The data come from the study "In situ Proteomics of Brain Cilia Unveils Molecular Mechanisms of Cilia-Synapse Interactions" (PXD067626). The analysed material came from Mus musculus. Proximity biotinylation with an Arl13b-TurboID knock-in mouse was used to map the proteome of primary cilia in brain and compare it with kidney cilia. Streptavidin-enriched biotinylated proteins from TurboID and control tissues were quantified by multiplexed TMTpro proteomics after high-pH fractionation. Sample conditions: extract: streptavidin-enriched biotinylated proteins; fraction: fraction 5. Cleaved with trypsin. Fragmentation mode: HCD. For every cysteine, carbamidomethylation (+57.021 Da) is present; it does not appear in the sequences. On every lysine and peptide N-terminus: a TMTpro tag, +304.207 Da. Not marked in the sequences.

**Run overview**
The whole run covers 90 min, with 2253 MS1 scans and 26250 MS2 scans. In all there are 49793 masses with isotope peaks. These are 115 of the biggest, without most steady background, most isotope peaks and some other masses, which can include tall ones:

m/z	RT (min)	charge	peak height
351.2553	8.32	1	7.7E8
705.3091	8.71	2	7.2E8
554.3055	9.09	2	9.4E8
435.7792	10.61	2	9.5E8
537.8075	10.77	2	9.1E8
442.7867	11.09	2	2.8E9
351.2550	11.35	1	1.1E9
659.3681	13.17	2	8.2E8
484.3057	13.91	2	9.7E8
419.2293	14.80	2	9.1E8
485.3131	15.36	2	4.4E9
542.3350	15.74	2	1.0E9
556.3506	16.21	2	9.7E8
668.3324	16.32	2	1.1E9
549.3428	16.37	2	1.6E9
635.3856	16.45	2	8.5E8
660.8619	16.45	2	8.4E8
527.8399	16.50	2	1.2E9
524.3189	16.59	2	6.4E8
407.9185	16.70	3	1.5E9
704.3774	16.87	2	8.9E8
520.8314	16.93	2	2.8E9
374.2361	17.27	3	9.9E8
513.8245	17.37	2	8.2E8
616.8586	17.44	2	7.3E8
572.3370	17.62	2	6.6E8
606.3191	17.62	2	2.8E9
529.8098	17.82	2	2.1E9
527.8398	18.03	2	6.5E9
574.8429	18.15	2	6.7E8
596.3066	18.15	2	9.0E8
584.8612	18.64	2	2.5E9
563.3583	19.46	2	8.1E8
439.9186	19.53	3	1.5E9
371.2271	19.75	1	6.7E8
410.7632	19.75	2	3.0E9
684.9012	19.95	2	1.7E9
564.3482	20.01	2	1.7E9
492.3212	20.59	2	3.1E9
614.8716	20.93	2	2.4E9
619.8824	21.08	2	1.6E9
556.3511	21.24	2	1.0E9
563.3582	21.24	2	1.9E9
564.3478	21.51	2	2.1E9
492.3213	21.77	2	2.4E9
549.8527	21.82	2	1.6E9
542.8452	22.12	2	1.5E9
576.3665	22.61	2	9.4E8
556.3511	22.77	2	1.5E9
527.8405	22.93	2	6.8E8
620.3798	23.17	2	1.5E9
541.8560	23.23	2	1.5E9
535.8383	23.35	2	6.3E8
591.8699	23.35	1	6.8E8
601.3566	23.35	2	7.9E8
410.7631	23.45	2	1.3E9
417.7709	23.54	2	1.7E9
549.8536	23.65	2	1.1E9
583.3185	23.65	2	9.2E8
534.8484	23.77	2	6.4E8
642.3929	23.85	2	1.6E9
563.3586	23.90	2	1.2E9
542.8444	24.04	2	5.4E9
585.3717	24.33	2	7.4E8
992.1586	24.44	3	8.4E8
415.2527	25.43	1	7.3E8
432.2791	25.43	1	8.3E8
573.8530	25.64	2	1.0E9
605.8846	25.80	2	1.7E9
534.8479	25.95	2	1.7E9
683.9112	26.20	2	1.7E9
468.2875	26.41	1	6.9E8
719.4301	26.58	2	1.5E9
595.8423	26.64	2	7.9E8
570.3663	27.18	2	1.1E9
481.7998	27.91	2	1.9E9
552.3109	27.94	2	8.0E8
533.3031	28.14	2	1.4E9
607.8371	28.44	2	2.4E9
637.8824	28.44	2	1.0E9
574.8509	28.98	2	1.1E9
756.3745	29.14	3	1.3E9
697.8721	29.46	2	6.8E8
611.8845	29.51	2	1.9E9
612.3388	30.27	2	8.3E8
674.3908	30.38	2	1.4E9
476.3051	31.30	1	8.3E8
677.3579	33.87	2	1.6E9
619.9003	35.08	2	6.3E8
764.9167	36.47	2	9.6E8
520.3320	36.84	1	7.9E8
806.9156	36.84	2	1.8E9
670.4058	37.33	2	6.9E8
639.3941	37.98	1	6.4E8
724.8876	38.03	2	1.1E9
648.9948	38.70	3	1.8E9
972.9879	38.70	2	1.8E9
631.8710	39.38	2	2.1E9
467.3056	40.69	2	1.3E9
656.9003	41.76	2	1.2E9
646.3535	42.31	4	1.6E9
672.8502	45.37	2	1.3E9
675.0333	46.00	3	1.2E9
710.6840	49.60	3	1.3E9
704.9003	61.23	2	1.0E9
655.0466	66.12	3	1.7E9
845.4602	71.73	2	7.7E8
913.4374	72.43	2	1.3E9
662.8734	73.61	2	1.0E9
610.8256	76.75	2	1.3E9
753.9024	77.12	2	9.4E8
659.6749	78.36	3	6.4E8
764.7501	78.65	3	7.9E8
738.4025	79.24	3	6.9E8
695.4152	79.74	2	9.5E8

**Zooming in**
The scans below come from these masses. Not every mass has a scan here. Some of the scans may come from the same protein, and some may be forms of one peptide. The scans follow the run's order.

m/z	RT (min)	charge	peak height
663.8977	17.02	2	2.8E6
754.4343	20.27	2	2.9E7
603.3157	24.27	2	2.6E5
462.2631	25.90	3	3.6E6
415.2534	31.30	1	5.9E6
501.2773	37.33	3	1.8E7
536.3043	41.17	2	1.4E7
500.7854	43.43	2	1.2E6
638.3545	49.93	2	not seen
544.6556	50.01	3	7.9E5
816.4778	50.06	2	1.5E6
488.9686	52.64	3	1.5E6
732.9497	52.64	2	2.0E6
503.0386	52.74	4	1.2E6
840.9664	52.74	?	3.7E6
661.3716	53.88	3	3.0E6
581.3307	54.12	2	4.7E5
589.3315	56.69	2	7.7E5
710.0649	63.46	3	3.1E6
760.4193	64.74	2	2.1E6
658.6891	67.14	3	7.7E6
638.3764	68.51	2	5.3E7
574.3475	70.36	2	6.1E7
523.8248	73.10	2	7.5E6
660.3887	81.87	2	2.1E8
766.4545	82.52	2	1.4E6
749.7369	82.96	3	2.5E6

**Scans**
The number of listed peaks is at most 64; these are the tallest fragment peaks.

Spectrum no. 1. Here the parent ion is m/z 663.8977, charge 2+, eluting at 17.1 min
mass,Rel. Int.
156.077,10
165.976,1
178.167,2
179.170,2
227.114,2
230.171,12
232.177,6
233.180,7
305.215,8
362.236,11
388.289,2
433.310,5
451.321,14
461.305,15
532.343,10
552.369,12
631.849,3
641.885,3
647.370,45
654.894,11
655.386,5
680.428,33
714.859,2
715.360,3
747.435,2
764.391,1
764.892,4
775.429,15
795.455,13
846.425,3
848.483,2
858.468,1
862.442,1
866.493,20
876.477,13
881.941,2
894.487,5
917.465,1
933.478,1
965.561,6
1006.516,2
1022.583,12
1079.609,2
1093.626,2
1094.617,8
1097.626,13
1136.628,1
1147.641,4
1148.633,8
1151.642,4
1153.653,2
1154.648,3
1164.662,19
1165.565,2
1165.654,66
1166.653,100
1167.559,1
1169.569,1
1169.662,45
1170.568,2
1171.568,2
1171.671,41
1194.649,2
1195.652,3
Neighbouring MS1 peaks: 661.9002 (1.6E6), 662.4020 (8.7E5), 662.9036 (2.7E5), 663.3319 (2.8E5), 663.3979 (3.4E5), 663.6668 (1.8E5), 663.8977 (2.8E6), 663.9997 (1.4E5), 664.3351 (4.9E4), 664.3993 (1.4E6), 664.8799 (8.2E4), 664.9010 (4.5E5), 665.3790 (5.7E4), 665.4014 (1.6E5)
Candidates, best first:
1. GVADQTK: 0.99
Annotation: 305.215 tag ion, 362.236 b1, 433.310 a2, 451.321 y1, 461.305 b2, 532.343 b3, 552.369 y2, 647.370 b4, 654.894 precursor-H2O^2, 655.386 precursor-NH3^2, 680.428 y3, 747.435 a5, 775.429 b5, 795.455 y4, 848.483 y5-H2O, 858.468 b6-H2O, 866.493 y5, 876.477 b6, 965.561 y6

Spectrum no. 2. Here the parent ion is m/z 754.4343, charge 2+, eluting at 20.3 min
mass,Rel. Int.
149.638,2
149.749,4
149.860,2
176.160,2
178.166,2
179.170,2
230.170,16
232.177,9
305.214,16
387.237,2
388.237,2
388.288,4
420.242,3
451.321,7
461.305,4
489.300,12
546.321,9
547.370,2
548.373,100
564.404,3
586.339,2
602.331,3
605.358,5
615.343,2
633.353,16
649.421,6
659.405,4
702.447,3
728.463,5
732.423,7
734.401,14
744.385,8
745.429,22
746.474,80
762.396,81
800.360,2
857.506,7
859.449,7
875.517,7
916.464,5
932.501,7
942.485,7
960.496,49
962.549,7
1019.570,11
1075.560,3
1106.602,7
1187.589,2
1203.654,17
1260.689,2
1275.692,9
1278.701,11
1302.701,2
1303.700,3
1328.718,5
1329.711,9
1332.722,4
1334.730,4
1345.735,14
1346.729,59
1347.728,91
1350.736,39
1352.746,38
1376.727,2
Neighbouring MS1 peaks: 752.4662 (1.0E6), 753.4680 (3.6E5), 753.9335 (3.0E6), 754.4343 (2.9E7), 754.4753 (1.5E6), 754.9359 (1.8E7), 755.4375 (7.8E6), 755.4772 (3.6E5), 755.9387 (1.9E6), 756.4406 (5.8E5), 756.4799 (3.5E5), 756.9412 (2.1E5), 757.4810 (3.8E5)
Candidates, best first:
1. PSGSEPTPK: 0.99
Annotation: 305.214 tag ion, 451.321 y1, 461.305 a2, 489.300 b2, 546.321 b3, 548.373 y2, 605.358 a4, 615.343 b4-H2O, 633.353 b4, 649.421 y3, 728.463 y4-H2O, 734.401 a5, 744.385 b5-H2O, 745.429 precursor-H2O^2, 746.474 y4, 762.396 b5, 857.506 y5-H2O, 859.449 b6, 875.517 y5, 932.501 a7, 942.485 b7-H2O, 960.496 b7, 962.549 y6, 1019.570 y7, 1106.602 y8

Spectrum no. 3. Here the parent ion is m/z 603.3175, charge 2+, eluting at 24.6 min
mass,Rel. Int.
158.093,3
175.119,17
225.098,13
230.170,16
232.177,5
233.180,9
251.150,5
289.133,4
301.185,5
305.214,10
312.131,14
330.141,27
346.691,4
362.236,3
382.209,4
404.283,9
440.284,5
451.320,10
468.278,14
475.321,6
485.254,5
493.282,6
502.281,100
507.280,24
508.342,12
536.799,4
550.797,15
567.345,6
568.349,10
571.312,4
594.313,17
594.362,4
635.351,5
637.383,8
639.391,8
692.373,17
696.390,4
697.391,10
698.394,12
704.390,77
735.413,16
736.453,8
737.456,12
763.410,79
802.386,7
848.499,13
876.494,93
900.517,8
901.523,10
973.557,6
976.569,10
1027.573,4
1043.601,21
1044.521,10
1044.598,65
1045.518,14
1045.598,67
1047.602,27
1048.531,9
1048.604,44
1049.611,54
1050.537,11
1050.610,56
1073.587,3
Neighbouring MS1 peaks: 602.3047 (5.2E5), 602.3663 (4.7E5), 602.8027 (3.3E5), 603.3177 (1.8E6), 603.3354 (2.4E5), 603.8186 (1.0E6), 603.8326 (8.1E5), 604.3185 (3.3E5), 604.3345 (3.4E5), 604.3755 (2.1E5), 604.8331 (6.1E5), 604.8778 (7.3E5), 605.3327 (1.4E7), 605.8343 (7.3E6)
Candidates, best first:
1. GLCGAIHSS: 0.99
Annotation: 305.214 tag ion, 312.131 y3-H2O, 330.141 y3, 362.236 b1, 475.321 b2, 507.280 b7^2, 550.797 b8^2, 594.313 precursor-H2O^2, 635.351 b3, 692.373 b4, 735.413 a5, 763.410 b5, 848.499 a6, 876.494 b6

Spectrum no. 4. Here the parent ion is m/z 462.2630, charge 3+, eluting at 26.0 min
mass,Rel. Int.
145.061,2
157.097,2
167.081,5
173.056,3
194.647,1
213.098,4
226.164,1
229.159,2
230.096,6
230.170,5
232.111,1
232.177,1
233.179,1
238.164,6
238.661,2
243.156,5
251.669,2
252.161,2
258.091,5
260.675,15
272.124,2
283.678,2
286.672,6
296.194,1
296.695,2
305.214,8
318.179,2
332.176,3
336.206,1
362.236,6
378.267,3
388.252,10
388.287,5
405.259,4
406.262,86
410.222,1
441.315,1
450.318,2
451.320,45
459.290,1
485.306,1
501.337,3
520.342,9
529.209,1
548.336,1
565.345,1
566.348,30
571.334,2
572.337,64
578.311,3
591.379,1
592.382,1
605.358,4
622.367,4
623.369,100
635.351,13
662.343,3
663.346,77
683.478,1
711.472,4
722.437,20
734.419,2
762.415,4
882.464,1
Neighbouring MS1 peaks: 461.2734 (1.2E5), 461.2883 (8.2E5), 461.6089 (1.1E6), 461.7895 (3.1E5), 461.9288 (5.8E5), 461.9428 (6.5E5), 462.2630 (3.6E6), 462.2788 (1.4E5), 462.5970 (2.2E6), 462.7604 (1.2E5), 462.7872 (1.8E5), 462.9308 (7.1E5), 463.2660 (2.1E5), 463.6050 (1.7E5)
Candidates, best first:
1. TPCVGDK: 0.99
Annotation: 145.061 int GD-CO, 157.097 int VG, 173.056 int GD, 226.164 y1^2, 230.096 int PC-CO, 258.091 int PC, 272.124 int VGD, 283.678 y2^2, 305.214 tag ion, 378.267 a1, 406.262 b1, 451.320 y1, 485.306 b2-H2O, 529.209 int PCVGD, 548.336 y2-H2O, 566.348 y2, 605.358 y3-H2O, 623.369 y3, 635.351 a3, 663.346 b3, 722.437 y4, 734.419 a4, 762.415 b4, 882.464 y5

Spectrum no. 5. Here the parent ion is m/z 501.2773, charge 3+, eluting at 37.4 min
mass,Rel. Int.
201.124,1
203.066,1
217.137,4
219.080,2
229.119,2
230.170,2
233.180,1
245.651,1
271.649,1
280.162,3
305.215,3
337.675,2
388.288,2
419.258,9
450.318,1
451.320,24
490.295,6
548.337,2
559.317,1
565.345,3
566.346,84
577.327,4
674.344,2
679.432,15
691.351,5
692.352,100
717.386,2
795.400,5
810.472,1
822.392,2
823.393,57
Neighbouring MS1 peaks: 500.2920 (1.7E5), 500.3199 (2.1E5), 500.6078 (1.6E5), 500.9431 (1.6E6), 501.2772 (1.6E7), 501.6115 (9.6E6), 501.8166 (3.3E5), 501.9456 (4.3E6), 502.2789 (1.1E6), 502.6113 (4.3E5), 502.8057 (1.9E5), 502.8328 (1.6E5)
Candidates, best first:
1. NASDMIDK: 0.99
Annotation: 201.124 int ID-CO, 203.066 int SD, 229.119 int ID, 305.215 tag ion, 419.258 b1, 451.320 y1, 490.295 b2, 548.337 y2-H2O, 559.317 b3-H2O, 566.346 y2, 577.327 b3, 674.344 b4-H2O, 679.432 y3, 692.352 b4, 795.400 a5, 810.472 y4, 823.393 b5

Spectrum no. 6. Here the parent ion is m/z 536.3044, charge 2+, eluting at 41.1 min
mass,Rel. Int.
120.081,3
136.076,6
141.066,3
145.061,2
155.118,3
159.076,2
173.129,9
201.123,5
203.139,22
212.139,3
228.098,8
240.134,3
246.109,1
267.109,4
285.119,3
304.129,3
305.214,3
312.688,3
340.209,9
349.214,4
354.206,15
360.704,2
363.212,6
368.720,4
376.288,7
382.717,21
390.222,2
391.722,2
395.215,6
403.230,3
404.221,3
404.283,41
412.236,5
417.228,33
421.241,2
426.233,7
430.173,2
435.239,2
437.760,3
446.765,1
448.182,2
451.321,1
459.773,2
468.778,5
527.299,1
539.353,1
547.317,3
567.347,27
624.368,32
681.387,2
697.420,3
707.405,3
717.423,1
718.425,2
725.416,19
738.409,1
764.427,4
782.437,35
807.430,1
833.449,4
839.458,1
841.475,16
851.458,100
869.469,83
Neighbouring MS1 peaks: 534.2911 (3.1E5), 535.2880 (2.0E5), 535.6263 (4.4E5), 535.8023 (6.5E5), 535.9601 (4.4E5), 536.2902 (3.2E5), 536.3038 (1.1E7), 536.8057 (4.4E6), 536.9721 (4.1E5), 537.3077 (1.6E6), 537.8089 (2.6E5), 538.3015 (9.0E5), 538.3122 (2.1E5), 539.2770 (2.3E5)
Candidates, best first:
1. VYGTGSLA: 0.99
Annotation: 136.076 immonium Y, 141.066 int GT-H2O, 145.061 int GS, 159.076 int GT, 173.129 int SL-CO, 201.123 int SL, 203.139 y2, 228.098 int TGS-H2O, 246.109 int TGS, 305.214 tag ion, 376.288 a1, 404.283 b1, 527.299 precursor-H2O^2, 539.353 a2, 567.347 b2, 624.368 b3, 697.420 a4, 707.405 b4-H2O, 725.416 b4, 764.427 b5-H2O, 782.437 b5, 841.475 a6, 851.458 b6-H2O, 869.469 b6

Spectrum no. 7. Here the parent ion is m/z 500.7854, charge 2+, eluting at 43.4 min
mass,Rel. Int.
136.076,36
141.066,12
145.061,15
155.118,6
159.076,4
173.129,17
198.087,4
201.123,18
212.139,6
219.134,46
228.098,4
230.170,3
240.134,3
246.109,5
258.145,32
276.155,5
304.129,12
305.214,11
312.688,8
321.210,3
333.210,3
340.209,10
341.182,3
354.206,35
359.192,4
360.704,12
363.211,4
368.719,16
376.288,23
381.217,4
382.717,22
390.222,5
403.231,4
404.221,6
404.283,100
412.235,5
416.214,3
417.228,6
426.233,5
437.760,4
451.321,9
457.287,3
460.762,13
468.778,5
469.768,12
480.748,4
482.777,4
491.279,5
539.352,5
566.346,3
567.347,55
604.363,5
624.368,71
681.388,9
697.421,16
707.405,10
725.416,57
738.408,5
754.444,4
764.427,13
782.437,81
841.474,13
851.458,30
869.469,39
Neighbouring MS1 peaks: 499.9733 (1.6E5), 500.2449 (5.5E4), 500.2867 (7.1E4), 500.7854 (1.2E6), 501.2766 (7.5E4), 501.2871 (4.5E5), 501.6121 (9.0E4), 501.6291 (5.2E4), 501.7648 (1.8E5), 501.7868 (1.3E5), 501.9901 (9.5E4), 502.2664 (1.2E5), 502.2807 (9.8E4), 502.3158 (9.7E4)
Relative to scan 6, this peptide measures about 71.04 Da lighter. Shared peaks include that scan's b1, b2, b3, b4, b5 and b6.
Candidates, best first:
1. VYGTGSL: 0.99
Annotation: 136.076 immonium Y, 141.066 int GT-H2O, 145.061 int GS, 159.076 int GT, 201.123 y2-H2O, 219.134 y2, 228.098 int TGS-H2O, 246.109 int TGS, 258.145 y3-H2O, 276.155 y3, 305.214 tag ion, 359.192 y4-H2O, 376.288 a1, 404.283 b1, 416.214 y5-H2O, 539.352 a2, 567.347 b2, 624.368 b3, 697.421 a4, 707.405 b4-H2O, 725.416 b4, 754.444 a5, 764.427 b5-H2O, 782.437 b5, 841.474 a6, 851.458 b6-H2O, 869.469 b6

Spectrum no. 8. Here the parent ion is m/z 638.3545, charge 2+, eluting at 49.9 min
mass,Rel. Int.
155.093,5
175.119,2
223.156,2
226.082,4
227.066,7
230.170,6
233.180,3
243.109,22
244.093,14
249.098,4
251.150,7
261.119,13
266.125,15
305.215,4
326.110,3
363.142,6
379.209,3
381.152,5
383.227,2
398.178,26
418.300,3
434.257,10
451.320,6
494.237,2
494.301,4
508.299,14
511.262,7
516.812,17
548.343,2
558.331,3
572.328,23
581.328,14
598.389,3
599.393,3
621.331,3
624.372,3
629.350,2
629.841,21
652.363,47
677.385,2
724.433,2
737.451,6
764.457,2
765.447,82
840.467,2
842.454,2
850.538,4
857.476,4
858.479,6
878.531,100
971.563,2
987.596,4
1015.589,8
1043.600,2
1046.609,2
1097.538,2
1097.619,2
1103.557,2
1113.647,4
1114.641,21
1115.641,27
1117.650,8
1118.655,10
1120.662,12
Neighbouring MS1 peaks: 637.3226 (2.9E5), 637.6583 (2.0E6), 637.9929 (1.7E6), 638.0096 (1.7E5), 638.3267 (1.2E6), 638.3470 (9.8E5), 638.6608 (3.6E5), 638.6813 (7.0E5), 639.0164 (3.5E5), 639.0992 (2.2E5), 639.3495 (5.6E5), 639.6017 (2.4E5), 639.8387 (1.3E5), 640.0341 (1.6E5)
Candidates, best first:
1. EFAILHQN: 0.99
Annotation: 223.156 int LH-CO, 243.109 y2-H2O, 244.093 y2-NH3, 251.150 int LH, 261.119 y2, 266.125 int HQ, 305.215 tag ion, 379.209 int LHQ, 381.152 y3-NH3, 398.178 y3, 434.257 b1, 494.237 y4-NH3, 508.299 b6^2, 511.262 y4, 572.328 b7^2, 581.328 b2, 624.372 a3, 629.350 precursor-H2O^2, 629.841 precursor-NH3^2, 652.363 b3, 737.451 a4, 765.447 b4, 842.454 y7, 850.538 a5, 878.531 b5, 987.596 a6, 1015.589 b6

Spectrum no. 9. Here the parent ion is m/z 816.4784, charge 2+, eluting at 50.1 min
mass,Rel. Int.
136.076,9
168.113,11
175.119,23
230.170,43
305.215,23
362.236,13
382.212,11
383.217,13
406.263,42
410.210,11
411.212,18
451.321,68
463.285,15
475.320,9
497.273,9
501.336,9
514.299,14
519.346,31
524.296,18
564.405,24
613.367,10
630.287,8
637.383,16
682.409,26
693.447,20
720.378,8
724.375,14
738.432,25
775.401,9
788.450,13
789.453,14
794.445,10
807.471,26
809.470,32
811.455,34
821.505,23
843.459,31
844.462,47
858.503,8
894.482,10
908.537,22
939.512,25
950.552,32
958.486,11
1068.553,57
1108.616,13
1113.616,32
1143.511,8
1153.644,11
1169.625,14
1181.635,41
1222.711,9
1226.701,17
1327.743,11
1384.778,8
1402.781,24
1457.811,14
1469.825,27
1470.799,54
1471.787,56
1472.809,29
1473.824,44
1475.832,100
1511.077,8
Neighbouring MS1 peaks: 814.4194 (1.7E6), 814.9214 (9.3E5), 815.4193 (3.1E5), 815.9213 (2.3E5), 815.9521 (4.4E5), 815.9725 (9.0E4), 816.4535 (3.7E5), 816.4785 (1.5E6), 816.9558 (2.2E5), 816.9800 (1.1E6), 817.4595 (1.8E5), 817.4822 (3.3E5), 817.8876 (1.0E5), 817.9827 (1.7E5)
Candidates, best first:
1. TIYEQELK: 0.99
Annotation: 136.076 immonium Y, 305.215 tag ion, 406.263 b1, 451.321 y1, 501.336 b2-H2O, 519.346 b2, 564.405 y2, 682.409 b3, 693.447 y3, 807.471 precursor-H2O^2, 811.455 b4, 821.505 y4, 939.512 b5, 950.552 y5, 1068.553 b6, 1113.616 y6, 1153.644 a7, 1181.635 b7, 1226.701 y7

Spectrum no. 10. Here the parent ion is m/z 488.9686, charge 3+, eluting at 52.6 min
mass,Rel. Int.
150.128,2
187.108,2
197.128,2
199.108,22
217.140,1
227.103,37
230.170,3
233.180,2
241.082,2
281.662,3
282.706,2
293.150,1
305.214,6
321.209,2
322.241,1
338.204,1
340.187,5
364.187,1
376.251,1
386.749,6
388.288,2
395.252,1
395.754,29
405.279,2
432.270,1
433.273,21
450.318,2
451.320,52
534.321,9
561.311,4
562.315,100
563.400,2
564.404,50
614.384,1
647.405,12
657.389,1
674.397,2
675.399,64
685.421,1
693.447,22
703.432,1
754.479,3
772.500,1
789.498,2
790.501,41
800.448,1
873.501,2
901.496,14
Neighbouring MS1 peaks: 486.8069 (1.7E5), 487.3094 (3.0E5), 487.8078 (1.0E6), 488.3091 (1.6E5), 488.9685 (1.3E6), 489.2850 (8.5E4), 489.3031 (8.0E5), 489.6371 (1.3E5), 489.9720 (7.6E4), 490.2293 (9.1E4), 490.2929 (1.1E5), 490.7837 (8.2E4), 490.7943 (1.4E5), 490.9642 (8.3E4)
Candidates, best first:
1. QELPELK: 0.99
Annotation: 199.108 int PE-CO, 227.103 int PE, 282.706 y2^2, 305.214 tag ion, 340.187 int ELP, 386.749 y4-H2O^2, 395.754 y4^2, 405.279 a1, 433.273 b1, 451.320 y1, 534.321 a2, 562.315 b2, 564.404 y2, 647.405 a3, 657.389 b3-H2O, 675.399 b3, 693.447 y3, 790.501 y4, 873.501 a5, 901.496 b5

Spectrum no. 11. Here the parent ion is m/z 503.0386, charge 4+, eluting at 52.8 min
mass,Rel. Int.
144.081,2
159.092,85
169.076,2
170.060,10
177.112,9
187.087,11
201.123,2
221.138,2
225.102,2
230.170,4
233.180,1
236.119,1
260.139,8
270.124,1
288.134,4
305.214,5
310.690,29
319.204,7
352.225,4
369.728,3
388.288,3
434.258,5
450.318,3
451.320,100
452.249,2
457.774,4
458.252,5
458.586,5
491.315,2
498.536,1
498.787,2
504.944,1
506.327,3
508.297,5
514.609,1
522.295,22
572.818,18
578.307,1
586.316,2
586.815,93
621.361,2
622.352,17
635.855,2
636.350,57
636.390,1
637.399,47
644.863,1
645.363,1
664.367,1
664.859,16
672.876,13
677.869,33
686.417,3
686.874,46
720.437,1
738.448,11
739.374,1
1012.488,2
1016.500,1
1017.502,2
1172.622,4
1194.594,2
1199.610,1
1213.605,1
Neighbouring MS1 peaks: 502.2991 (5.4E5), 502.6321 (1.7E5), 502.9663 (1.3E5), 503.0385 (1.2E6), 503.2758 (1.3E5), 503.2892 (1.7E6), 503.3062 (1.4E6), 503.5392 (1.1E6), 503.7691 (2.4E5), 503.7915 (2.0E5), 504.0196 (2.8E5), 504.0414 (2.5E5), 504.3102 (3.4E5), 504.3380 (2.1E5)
Candidates, best first:
1. ELRPNEEVTWK: 0.99
Annotation: 159.092 immonium W, 201.123 int VT, 260.139 int TW-CO, 270.124 int TW-H2O, 288.134 int TW, 305.214 tag ion, 310.690 y2-NH3^2, 319.204 y2^2, 352.225 b3^2, 369.728 y3^2, 434.258 b1, 451.320 y1, 457.774 b5^2, 498.536 precursor-H2O^4, 498.787 precursor-NH3^4, 522.295 b6^2, 578.307 b7-NH3^2, 586.815 b7^2, 636.350 b8^2, 637.399 y2, 677.869 b9-H2O^2, 686.417 b3-NH3, 686.874 b9^2, 720.437 y3-H2O, 738.448 y3, 1172.622 b7

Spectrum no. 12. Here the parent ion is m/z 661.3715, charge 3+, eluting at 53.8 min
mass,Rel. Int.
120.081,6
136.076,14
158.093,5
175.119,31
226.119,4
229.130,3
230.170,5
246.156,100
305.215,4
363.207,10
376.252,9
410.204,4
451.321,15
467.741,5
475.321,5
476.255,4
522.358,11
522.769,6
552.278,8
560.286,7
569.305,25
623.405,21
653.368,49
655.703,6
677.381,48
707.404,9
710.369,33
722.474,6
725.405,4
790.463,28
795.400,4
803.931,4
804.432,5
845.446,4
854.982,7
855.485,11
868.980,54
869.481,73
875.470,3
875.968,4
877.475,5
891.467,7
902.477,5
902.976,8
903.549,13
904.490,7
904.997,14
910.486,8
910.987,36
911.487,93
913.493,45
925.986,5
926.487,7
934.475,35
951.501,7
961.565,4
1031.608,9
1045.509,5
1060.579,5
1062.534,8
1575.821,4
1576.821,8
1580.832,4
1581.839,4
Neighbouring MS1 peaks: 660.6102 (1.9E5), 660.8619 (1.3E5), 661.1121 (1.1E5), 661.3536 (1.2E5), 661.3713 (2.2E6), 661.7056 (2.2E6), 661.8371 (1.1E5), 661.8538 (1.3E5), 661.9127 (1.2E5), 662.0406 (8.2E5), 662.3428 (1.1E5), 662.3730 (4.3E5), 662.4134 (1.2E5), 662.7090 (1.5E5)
Candidates, best first:
1. AVSDLLQPERPPEAR: 0.99
Annotation: 158.093 y1-NH3, 175.119 y1, 226.119 int QP, 229.130 y2-NH3, 246.156 y2, 305.215 tag ion, 363.207 y6^2, 376.252 b1, 467.741 y8-NH3^2, 475.321 b2, 476.255 y8^2, 552.278 y5-NH3, 569.305 y5, 653.368 y11^2, 655.703 precursor-NH3^3, 677.381 b4, 707.404 b10^2, 725.405 y6, 790.463 b5, 803.931 y14^2, 804.432 y14^2 13C, 868.980 b13^2, 869.481 b13^2 13C, 903.549 b6, 904.490 b14^2, 904.997 b14^2 13C, 934.475 y8-NH3, 951.501 y8, 1031.608 b7, 1062.534 y9-NH3

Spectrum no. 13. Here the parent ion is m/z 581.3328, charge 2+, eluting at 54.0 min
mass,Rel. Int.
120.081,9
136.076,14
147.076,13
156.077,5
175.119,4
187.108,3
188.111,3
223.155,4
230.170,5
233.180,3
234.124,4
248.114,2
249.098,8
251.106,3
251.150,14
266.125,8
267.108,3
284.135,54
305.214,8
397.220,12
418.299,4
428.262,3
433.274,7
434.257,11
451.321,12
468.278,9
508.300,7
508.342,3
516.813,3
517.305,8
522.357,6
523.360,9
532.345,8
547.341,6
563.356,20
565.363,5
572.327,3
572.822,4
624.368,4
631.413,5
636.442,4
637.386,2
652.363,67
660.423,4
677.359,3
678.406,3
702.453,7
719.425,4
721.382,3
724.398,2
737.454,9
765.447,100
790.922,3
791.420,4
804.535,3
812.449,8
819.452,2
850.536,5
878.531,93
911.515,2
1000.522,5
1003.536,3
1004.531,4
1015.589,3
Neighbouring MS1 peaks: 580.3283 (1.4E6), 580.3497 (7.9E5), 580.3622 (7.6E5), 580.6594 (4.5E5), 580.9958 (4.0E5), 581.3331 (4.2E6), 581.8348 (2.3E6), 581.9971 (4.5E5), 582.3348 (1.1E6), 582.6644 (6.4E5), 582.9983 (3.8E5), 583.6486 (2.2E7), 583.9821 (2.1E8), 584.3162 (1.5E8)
Compared with scan 8, the neutral mass is about 114.04 Da lighter. Shared peaks include scan 8's b1, b3, b4, b5, b6 and b6^2. Moved by the same mass: scan 8's y2 to 147.076 (y1 here), y3 to 284.135 (y2 here), y4 to 397.220 (y3 here).
Candidates, best first:
1. EFAILHQ: 0.90
Annotation: 120.081 immonium F, 147.076 y1, 223.155 int LH-CO, 251.150 int LH, 266.125 y2-H2O, 267.108 y2-NH3, 284.135 y2, 305.214 tag ion, 397.220 y3, 434.257 b1, 508.300 b6^2, 572.327 precursor-H2O^2, 572.822 precursor-NH3^2, 624.368 a3, 652.363 b3, 737.454 a4, 765.447 b4, 850.536 a5, 878.531 b5, 1015.589 b6

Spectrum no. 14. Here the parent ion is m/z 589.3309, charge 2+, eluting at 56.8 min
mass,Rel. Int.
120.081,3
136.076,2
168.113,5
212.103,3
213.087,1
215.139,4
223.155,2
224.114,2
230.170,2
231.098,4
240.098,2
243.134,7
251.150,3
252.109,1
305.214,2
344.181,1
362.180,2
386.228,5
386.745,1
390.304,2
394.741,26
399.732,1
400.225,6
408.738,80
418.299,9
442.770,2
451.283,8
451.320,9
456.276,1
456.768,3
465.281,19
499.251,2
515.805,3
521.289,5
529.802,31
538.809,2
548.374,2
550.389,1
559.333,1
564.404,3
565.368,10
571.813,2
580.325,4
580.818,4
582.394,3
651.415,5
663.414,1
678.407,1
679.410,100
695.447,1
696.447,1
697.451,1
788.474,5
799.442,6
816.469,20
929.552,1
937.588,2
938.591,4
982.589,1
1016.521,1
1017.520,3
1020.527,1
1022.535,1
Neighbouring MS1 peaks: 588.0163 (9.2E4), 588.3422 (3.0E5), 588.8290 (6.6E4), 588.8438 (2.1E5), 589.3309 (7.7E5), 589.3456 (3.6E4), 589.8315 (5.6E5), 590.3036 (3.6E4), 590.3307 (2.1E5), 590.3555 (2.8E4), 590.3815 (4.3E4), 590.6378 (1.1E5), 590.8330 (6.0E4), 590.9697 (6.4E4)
Candidates, best first:
1. LFNHLET: 0.98
Annotation: 120.081 immonium F, 215.139 int LE-CO, 223.155 int HL-CO, 224.114 int NH-CO, 231.098 y2-H2O, 243.134 int LE, 251.150 int HL, 252.109 int NH, 305.214 tag ion, 344.181 y3-H2O, 390.304 a1, 399.732 b4-H2O^2, 400.225 b4-NH3^2, 408.738 b4^2, 418.299 b1, 456.276 b5-H2O^2, 456.768 b5-NH3^2, 465.281 b5^2, 499.251 y4, 521.289 b6-NH3^2, 529.802 b6^2, 565.368 b2, 580.325 precursor-H2O^2, 580.818 precursor-NH3^2, 651.415 a3, 679.410 b3, 788.474 a4, 799.442 b4-NH3, 816.469 b4, 929.552 b5

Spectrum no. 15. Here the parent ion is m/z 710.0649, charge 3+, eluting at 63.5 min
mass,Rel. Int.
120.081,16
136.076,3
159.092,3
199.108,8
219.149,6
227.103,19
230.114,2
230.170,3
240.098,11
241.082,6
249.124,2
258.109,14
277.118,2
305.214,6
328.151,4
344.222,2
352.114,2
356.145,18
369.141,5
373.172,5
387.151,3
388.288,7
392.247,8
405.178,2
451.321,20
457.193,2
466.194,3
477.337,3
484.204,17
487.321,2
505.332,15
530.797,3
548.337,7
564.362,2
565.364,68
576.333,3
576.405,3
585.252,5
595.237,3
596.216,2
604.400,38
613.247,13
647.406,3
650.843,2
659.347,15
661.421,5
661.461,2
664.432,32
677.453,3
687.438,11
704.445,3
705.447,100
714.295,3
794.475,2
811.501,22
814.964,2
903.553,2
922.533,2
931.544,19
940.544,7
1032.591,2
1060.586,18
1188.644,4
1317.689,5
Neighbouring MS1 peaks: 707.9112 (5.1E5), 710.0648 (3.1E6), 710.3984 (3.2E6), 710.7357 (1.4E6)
Candidates, best first:
1. SIVTPEEQEFVNK: 0.99
Annotation: 120.081 immonium F, 199.108 int TP, 227.103 int PE, 230.114 int EQ-CO, 240.098 int EQ-H2O, 249.124 int EF-CO, 258.109 int EQ, 277.118 int EF, 305.214 tag ion, 328.151 int TPE, 356.145 int PEE, 369.141 int EEQ-H2O, 387.151 int EEQ, 392.247 b1, 405.178 int QEF, 451.321 y1, 457.193 int TPEE, 477.337 a2, 484.204 int PEEQ, 487.321 b2-H2O, 505.332 b2, 548.337 y2-NH3, 565.364 y2, 576.405 a3, 604.400 b3, 613.247 int PEEQE, 647.406 y3-NH3, 664.432 y3, 677.453 a4, 687.438 b4-H2O, 705.447 b4, 794.475 y4-NH3, 811.501 y4, 903.553 a6, 922.533 y5-H2O, 931.544 b6, 940.544 y5, 1032.591 a7, 1060.586 b7, 1188.644 b8, 1317.689 b9

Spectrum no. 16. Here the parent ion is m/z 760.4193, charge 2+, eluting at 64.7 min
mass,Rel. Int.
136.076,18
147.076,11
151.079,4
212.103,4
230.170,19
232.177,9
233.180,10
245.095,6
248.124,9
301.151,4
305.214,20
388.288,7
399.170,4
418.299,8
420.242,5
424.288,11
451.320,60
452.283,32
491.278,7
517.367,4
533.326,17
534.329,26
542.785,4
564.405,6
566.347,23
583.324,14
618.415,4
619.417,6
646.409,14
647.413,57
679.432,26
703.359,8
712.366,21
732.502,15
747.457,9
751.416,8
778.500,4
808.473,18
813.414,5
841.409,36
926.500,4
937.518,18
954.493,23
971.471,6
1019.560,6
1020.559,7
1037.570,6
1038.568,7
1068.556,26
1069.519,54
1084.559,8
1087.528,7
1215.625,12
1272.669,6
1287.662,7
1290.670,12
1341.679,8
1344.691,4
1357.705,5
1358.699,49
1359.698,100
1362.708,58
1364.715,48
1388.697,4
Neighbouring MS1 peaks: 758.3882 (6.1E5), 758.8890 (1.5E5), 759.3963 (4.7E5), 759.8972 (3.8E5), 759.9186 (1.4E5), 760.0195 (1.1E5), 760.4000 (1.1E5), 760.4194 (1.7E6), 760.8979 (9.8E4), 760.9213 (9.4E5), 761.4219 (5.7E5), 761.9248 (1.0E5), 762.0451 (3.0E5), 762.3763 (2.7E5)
Candidates, best first:
1. FMEDIEK: 0.75
Annotation: 305.214 tag ion, 424.288 a1, 451.320 y1, 452.283 b1, 583.324 b2, 712.366 b3, 751.416 precursor-H2O^2, 808.473 y4, 937.518 y5, 1068.556 y6, 1069.519 b6

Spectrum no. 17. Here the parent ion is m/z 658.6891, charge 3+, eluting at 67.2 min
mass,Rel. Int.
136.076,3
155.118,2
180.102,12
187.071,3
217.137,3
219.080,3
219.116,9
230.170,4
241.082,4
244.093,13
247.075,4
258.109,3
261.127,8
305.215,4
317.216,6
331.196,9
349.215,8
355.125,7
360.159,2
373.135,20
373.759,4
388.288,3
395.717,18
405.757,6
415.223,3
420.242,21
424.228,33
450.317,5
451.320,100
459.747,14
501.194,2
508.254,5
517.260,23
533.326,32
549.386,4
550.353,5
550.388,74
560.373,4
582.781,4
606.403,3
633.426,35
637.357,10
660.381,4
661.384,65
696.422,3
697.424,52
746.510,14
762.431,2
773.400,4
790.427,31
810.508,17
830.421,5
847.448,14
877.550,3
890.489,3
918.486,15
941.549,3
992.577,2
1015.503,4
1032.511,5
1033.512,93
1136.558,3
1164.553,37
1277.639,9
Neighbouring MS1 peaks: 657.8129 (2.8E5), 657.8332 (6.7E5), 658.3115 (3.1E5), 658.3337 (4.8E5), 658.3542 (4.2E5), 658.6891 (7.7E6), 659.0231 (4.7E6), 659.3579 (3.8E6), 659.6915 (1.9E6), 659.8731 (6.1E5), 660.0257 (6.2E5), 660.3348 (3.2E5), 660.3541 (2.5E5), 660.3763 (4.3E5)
Candidates, best first:
1. DIQEGADMLM[Oxidation]VK: 0.99
Annotation: 187.071 int EG, 219.080 int DM-CO, 244.093 int GAD, 247.075 int DM, 258.109 int QE, 261.127 int LM[Oxidation], 305.215 tag ion, 317.216 y3-CH4SO^2, 349.215 y3^2, 360.159 int DML, 373.135 int EGAD, 373.759 y4-CH4SO^2, 405.757 y4^2, 420.242 b1, 451.320 y1, 533.326 b2, 550.388 y2, 633.426 y3-CH4SO, 637.357 precursor-CH4SO^3, 661.384 b3, 697.424 y3, 746.510 y4-CH4SO, 762.431 a4, 773.400 b4-NH3, 790.427 b4, 810.508 y4, 830.421 b5-NH3, 847.448 b5, 877.550 y5-CH4SO, 890.489 a6, 918.486 b6, 941.549 y5, 992.577 y6-CH4SO, 1015.503 b7-H2O, 1033.512 b7, 1136.558 a8, 1164.553 b8, 1277.639 b9

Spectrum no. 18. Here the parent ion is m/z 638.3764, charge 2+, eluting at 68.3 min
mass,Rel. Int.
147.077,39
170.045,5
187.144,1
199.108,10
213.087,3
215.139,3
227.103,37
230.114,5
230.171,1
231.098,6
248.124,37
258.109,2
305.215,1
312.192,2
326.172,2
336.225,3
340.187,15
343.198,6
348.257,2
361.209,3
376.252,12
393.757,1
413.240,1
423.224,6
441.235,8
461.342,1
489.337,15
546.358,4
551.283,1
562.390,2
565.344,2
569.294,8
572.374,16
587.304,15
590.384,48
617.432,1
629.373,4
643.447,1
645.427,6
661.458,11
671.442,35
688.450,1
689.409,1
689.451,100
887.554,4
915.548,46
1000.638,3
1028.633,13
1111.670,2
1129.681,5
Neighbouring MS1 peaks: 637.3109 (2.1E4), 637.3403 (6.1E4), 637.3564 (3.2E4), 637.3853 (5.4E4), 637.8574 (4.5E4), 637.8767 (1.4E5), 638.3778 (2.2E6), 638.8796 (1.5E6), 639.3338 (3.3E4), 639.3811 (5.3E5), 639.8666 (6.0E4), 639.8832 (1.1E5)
Candidates, best first:
1. ALTVPELTQ: 0.99
Annotation: 147.077 y1, 187.144 int LT-CO, 199.108 int PE-CO, 215.139 int LT, 227.103 int PE, 230.114 y2-H2O, 231.098 y2-NH3, 248.124 y2, 305.215 tag ion, 326.172 int VPE, 340.187 int PEL, 343.198 y3-H2O, 348.257 a1, 361.209 y3, 376.252 b1, 441.235 int PELT, 461.342 a2, 489.337 b2, 562.390 a3, 569.294 y5-H2O, 572.374 b3-H2O, 587.304 y5, 590.384 b3, 629.373 precursor-H2O^2, 661.458 a4, 671.442 b4-H2O, 689.451 b4, 887.554 a6, 915.548 b6, 1000.638 a7, 1028.633 b7, 1111.670 b8-H2O, 1129.681 b8

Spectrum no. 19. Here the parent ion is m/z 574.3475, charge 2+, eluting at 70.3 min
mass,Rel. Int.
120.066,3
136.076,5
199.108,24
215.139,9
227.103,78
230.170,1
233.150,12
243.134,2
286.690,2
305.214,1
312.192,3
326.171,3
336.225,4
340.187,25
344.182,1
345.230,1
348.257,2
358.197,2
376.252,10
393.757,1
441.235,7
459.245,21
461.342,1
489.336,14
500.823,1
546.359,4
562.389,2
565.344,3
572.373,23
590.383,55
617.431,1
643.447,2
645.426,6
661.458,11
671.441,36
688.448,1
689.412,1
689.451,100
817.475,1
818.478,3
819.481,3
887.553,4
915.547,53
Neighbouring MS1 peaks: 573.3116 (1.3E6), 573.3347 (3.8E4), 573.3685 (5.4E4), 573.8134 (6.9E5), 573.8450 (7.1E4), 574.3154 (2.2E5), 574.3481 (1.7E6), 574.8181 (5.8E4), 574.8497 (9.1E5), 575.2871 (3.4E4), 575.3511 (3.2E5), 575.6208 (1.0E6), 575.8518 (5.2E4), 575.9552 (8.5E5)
Compared with scan 18, this peptide measures about 128.06 Da lighter. Recurring here: scan 18's b1, b2, b3, b4 and b6. Shifted by that mass: scan 18's y2 to 120.066 (y1 here), y3 to 233.150 (y2 here), y5 to 459.245 (y4 here).
Candidates, best first:
1. ALTVPELT: 0.99
Annotation: 120.066 y1, 199.108 int PE-CO, 215.139 y2-H2O, 227.103 int PE, 233.150 y2, 243.134 int EL, 305.214 tag ion, 326.171 int VPE, 340.187 int PEL, 344.182 y3-H2O, 348.257 a1, 376.252 b1, 441.235 y4-H2O, 459.245 y4, 461.342 a2, 489.336 b2, 562.389 a3, 565.344 precursor-H2O^2, 572.373 b3-H2O, 590.383 b3, 661.458 a4, 671.441 b4-H2O, 689.451 b4, 887.553 a6, 915.547 b6

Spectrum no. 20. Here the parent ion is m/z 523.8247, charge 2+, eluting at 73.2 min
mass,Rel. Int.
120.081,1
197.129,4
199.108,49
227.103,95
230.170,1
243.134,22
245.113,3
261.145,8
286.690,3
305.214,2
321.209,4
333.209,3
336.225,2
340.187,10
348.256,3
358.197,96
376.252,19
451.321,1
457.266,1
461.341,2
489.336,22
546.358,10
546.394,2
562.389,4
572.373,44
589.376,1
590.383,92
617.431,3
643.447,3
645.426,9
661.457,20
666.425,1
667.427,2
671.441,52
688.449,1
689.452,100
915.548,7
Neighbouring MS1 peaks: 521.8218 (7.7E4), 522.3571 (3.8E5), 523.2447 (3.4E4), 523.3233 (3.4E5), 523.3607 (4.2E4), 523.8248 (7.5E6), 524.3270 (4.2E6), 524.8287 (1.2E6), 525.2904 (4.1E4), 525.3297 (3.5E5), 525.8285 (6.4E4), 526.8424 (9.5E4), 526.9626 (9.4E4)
Relative to scan 19, the neutral mass is about 101.05 Da lighter. The peaks in common include that scan's b1, b2, b3, b4 and b6. Shifted by that mass: that scan's y4 to 358.197 (y3 here).
Candidates, best first:
1. ALTVPEL: 0.99
Annotation: 197.129 int VP, 199.108 int PE-CO, 227.103 int PE, 243.134 y2-H2O, 261.145 y2, 305.214 tag ion, 340.187 y3-H2O, 348.256 a1, 358.197 y3, 376.252 b1, 457.266 y4, 461.341 a2, 489.336 b2, 562.389 a3, 572.373 b3-H2O, 590.383 b3, 661.457 a4, 671.441 b4-H2O, 689.452 b4, 915.548 b6

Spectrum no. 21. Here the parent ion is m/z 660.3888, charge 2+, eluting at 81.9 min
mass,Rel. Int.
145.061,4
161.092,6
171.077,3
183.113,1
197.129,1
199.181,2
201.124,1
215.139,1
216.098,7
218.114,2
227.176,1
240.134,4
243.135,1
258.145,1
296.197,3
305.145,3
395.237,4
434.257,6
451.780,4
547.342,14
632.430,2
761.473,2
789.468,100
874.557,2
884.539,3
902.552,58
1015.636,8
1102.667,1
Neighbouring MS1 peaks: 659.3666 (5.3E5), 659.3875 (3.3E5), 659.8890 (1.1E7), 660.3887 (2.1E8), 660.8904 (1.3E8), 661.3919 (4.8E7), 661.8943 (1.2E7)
Candidates, best first:
1. ELIEIISGAA: 0.99
Annotation: 145.061 int SG, 161.092 y2, 183.113 int IS-H2O, 199.181 int LI-CO, 201.124 int IS, 215.139 int IE-CO, 216.098 int SGA, 218.114 y3, 227.176 int LI, 240.134 int ISG-H2O, 243.135 int IE, 258.145 int ISG, 305.145 y4, 434.257 b1, 547.342 b2, 632.430 a3, 761.473 a4, 789.468 b4, 874.557 a5, 884.539 b5-H2O, 902.552 b5, 1015.636 b6, 1102.667 b7

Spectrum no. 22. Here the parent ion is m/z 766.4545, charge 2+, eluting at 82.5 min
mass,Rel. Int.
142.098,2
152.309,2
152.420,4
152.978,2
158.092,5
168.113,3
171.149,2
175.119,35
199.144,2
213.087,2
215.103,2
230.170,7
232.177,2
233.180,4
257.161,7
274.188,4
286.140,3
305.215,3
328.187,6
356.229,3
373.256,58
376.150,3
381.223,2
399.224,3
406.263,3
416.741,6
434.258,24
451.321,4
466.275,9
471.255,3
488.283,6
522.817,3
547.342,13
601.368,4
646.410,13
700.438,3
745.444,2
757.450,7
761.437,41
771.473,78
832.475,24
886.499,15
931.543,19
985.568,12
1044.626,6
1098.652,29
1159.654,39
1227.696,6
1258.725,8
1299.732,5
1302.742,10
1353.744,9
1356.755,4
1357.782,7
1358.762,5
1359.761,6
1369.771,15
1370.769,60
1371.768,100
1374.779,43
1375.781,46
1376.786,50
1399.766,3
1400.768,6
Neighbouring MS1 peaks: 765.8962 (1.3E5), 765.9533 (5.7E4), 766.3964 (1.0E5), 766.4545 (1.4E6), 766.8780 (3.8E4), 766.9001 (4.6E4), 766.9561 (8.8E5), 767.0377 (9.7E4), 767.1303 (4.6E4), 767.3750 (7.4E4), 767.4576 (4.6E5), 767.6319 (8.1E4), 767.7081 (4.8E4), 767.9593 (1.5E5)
Candidates, best first:
1. ELVDAVLDVVR: 0.99
Annotation: 158.092 y1-NH3, 171.149 int VV-CO, 175.119 y1, 199.144 int VV, 215.103 int VD, 257.161 y2-NH3, 274.188 y2, 286.140 int VDA, 305.215 tag ion, 328.187 int LVD, 356.229 y3-NH3, 373.256 y3, 399.224 int LVDA, 406.263 a1, 434.258 b1, 471.255 y4-NH3, 488.283 y4, 547.342 b2, 601.368 y5, 646.410 b3, 700.438 y6, 757.450 precursor-H2O^2, 761.437 b4, 771.473 y7, 832.475 b5, 886.499 y8, 931.543 b6, 985.568 y9, 1044.626 b7, 1098.652 y10, 1159.654 b8, 1258.725 b9, 1357.782 b10

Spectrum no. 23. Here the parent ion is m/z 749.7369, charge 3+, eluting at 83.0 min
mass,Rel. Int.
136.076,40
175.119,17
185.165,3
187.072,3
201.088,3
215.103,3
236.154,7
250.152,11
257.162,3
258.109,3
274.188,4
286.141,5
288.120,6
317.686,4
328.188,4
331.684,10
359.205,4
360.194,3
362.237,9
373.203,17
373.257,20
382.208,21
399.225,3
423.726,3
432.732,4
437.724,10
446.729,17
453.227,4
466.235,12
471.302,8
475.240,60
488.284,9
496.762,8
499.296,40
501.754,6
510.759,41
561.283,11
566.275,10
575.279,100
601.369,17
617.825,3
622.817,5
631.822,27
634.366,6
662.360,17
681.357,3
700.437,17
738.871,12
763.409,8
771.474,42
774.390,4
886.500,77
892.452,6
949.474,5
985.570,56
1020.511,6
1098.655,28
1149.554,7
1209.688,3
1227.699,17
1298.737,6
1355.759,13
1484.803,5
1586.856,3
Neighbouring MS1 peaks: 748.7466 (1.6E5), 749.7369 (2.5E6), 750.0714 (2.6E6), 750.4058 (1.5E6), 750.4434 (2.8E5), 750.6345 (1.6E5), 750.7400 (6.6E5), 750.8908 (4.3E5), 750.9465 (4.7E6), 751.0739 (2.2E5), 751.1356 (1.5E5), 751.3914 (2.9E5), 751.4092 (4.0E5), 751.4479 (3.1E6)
Compared with scan 22, the neutral mass is about 715.29 Da heavier. Recurring here: scan 22's y3, y4, y5, y6, y7, y8, y9 and y10. Moved by the same mass: scan 22's b1 to 1149.554 (b8 here).
Candidates, best first:
1. GHYTEGAELVDAVLDVVR: 0.99
Annotation: 136.076 immonium Y, 175.119 y1, 187.072 int EG, 201.088 int AE, 215.103 int VD, 250.152 b2^2, 257.162 y2-NH3, 258.109 int EGA, 274.188 y2, 286.141 int VDA, 288.120 int TEG, 328.188 int LVD, 331.684 b3^2, 362.237 b1, 373.203 b4-H2O^2, 373.257 y3, 382.208 b4^2, 399.225 int LVDA, 437.724 b5-H2O^2, 446.729 b5^2, 466.235 b6-H2O^2, 471.302 a2, 475.240 b6^2, 488.284 y4, 499.296 b2, 501.754 b7-H2O^2, 510.759 b7^2, 566.275 b8-H2O^2, 575.279 b8^2, 601.369 y5, 622.817 b9-H2O^2, 631.822 b9^2, 634.366 a3, 662.360 b3, 681.357 b10^2, 700.437 y6, 738.871 b11^2, 763.409 b4, 771.474 y7, 774.390 b12^2, 886.500 y8, 892.452 b5, 949.474 b6, 985.570 y9, 1020.511 b7, 1098.655 y10, 1149.554 b8, 1209.688 y11-H2O, 1227.699 y11, 1298.737 y12, 1355.759 y13, 1484.803 y14

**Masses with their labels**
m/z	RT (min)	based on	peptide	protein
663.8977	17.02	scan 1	GVADQTK	Slc25a12
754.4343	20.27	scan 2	PSGSEPTPK	Slc25a12
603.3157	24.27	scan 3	GLCGAIHSS	Atp5f1c
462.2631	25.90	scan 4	TPCVGDK	Acan
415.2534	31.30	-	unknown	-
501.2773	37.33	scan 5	NASDMIDK	Atp5f1c
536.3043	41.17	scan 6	VYGTGSLA	Atp5f1c
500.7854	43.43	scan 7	VYGTGSL	Atp5f1c
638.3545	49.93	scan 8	EFAILHQN	Snx27
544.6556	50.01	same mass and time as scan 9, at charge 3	TIYEQELK	-
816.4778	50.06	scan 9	TIYEQELK	-
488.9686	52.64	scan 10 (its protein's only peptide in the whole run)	QELPELK	Gpcpd1 (rests on one peptide)
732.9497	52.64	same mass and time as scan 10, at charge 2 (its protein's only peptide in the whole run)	QELPELK	Gpcpd1 (rests on one peptide)
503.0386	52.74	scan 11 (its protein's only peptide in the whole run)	ELRPNEEVTWK	Ndufb1 (rests on one peptide)
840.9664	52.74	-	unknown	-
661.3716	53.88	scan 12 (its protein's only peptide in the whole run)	AVSDLLQPERPPEAR	Tsc2 (rests on one peptide)
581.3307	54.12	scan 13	EFAILHQ	Snx27
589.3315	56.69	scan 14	LFNHLET	Coq10a
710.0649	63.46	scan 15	SIVTPEEQEFVNK	Acan
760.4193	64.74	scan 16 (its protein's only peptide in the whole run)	FMEDIEK (uncertain)	Dicer1, if the peptide is right (rests on one peptide)
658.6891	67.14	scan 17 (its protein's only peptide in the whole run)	DIQEGADMLM[Oxidation]VK	Alad (rests on one peptide)
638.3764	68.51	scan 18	ALTVPELTQ	Tubb4a (or a close relative)
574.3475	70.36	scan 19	ALTVPELT	Tubb4a (or a close relative)
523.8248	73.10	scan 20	ALTVPEL	Tubb4a (or a close relative)
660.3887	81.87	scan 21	ELIEIISGAA	Atp5f1c
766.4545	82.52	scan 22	ELVDAVLDVVR	Tubb4a
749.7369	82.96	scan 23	GHYTEGAELVDAVLDVVR	Tubb4a

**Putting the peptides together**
- Scans 1 and 2: 2 peptides of Electrogenic aspartate/glutamate antiporter SLC25A12, mitochondrial (Slc25a12, Q8BH59). These scans cover residues 62-68 and 614-622 of its 677 residues.
- Scans 3, 5, 6, 7 and 21: 5 peptides of ATP synthase F(1) complex subunit gamma, mitochondrial (Atp5f1c, Q91VR2). These scans cover residues 68-75, 101-109, 263-270 and 286-295 of its 298 residues.
- Scans 4 and 15: 2 peptides of Aggrecan core protein (Acan, Q61282). These scans cover residues 552-558 and 1959-1971 of its 2132 residues.
- Scans 8 and 13: 2 peptides of Sorting nexin-27 (Snx27, Q3UHD6). These scans cover residues 197-204 of its 539 residues.
- Scans 18, 19, 20, 22 and 23: 5 peptides of Tubulin beta-4A chain (Tubb4a, Q9D6F9). These scans cover residues 104-121 and 283-291 of its 444 residues. 3 of the peptides could also come from a close relative.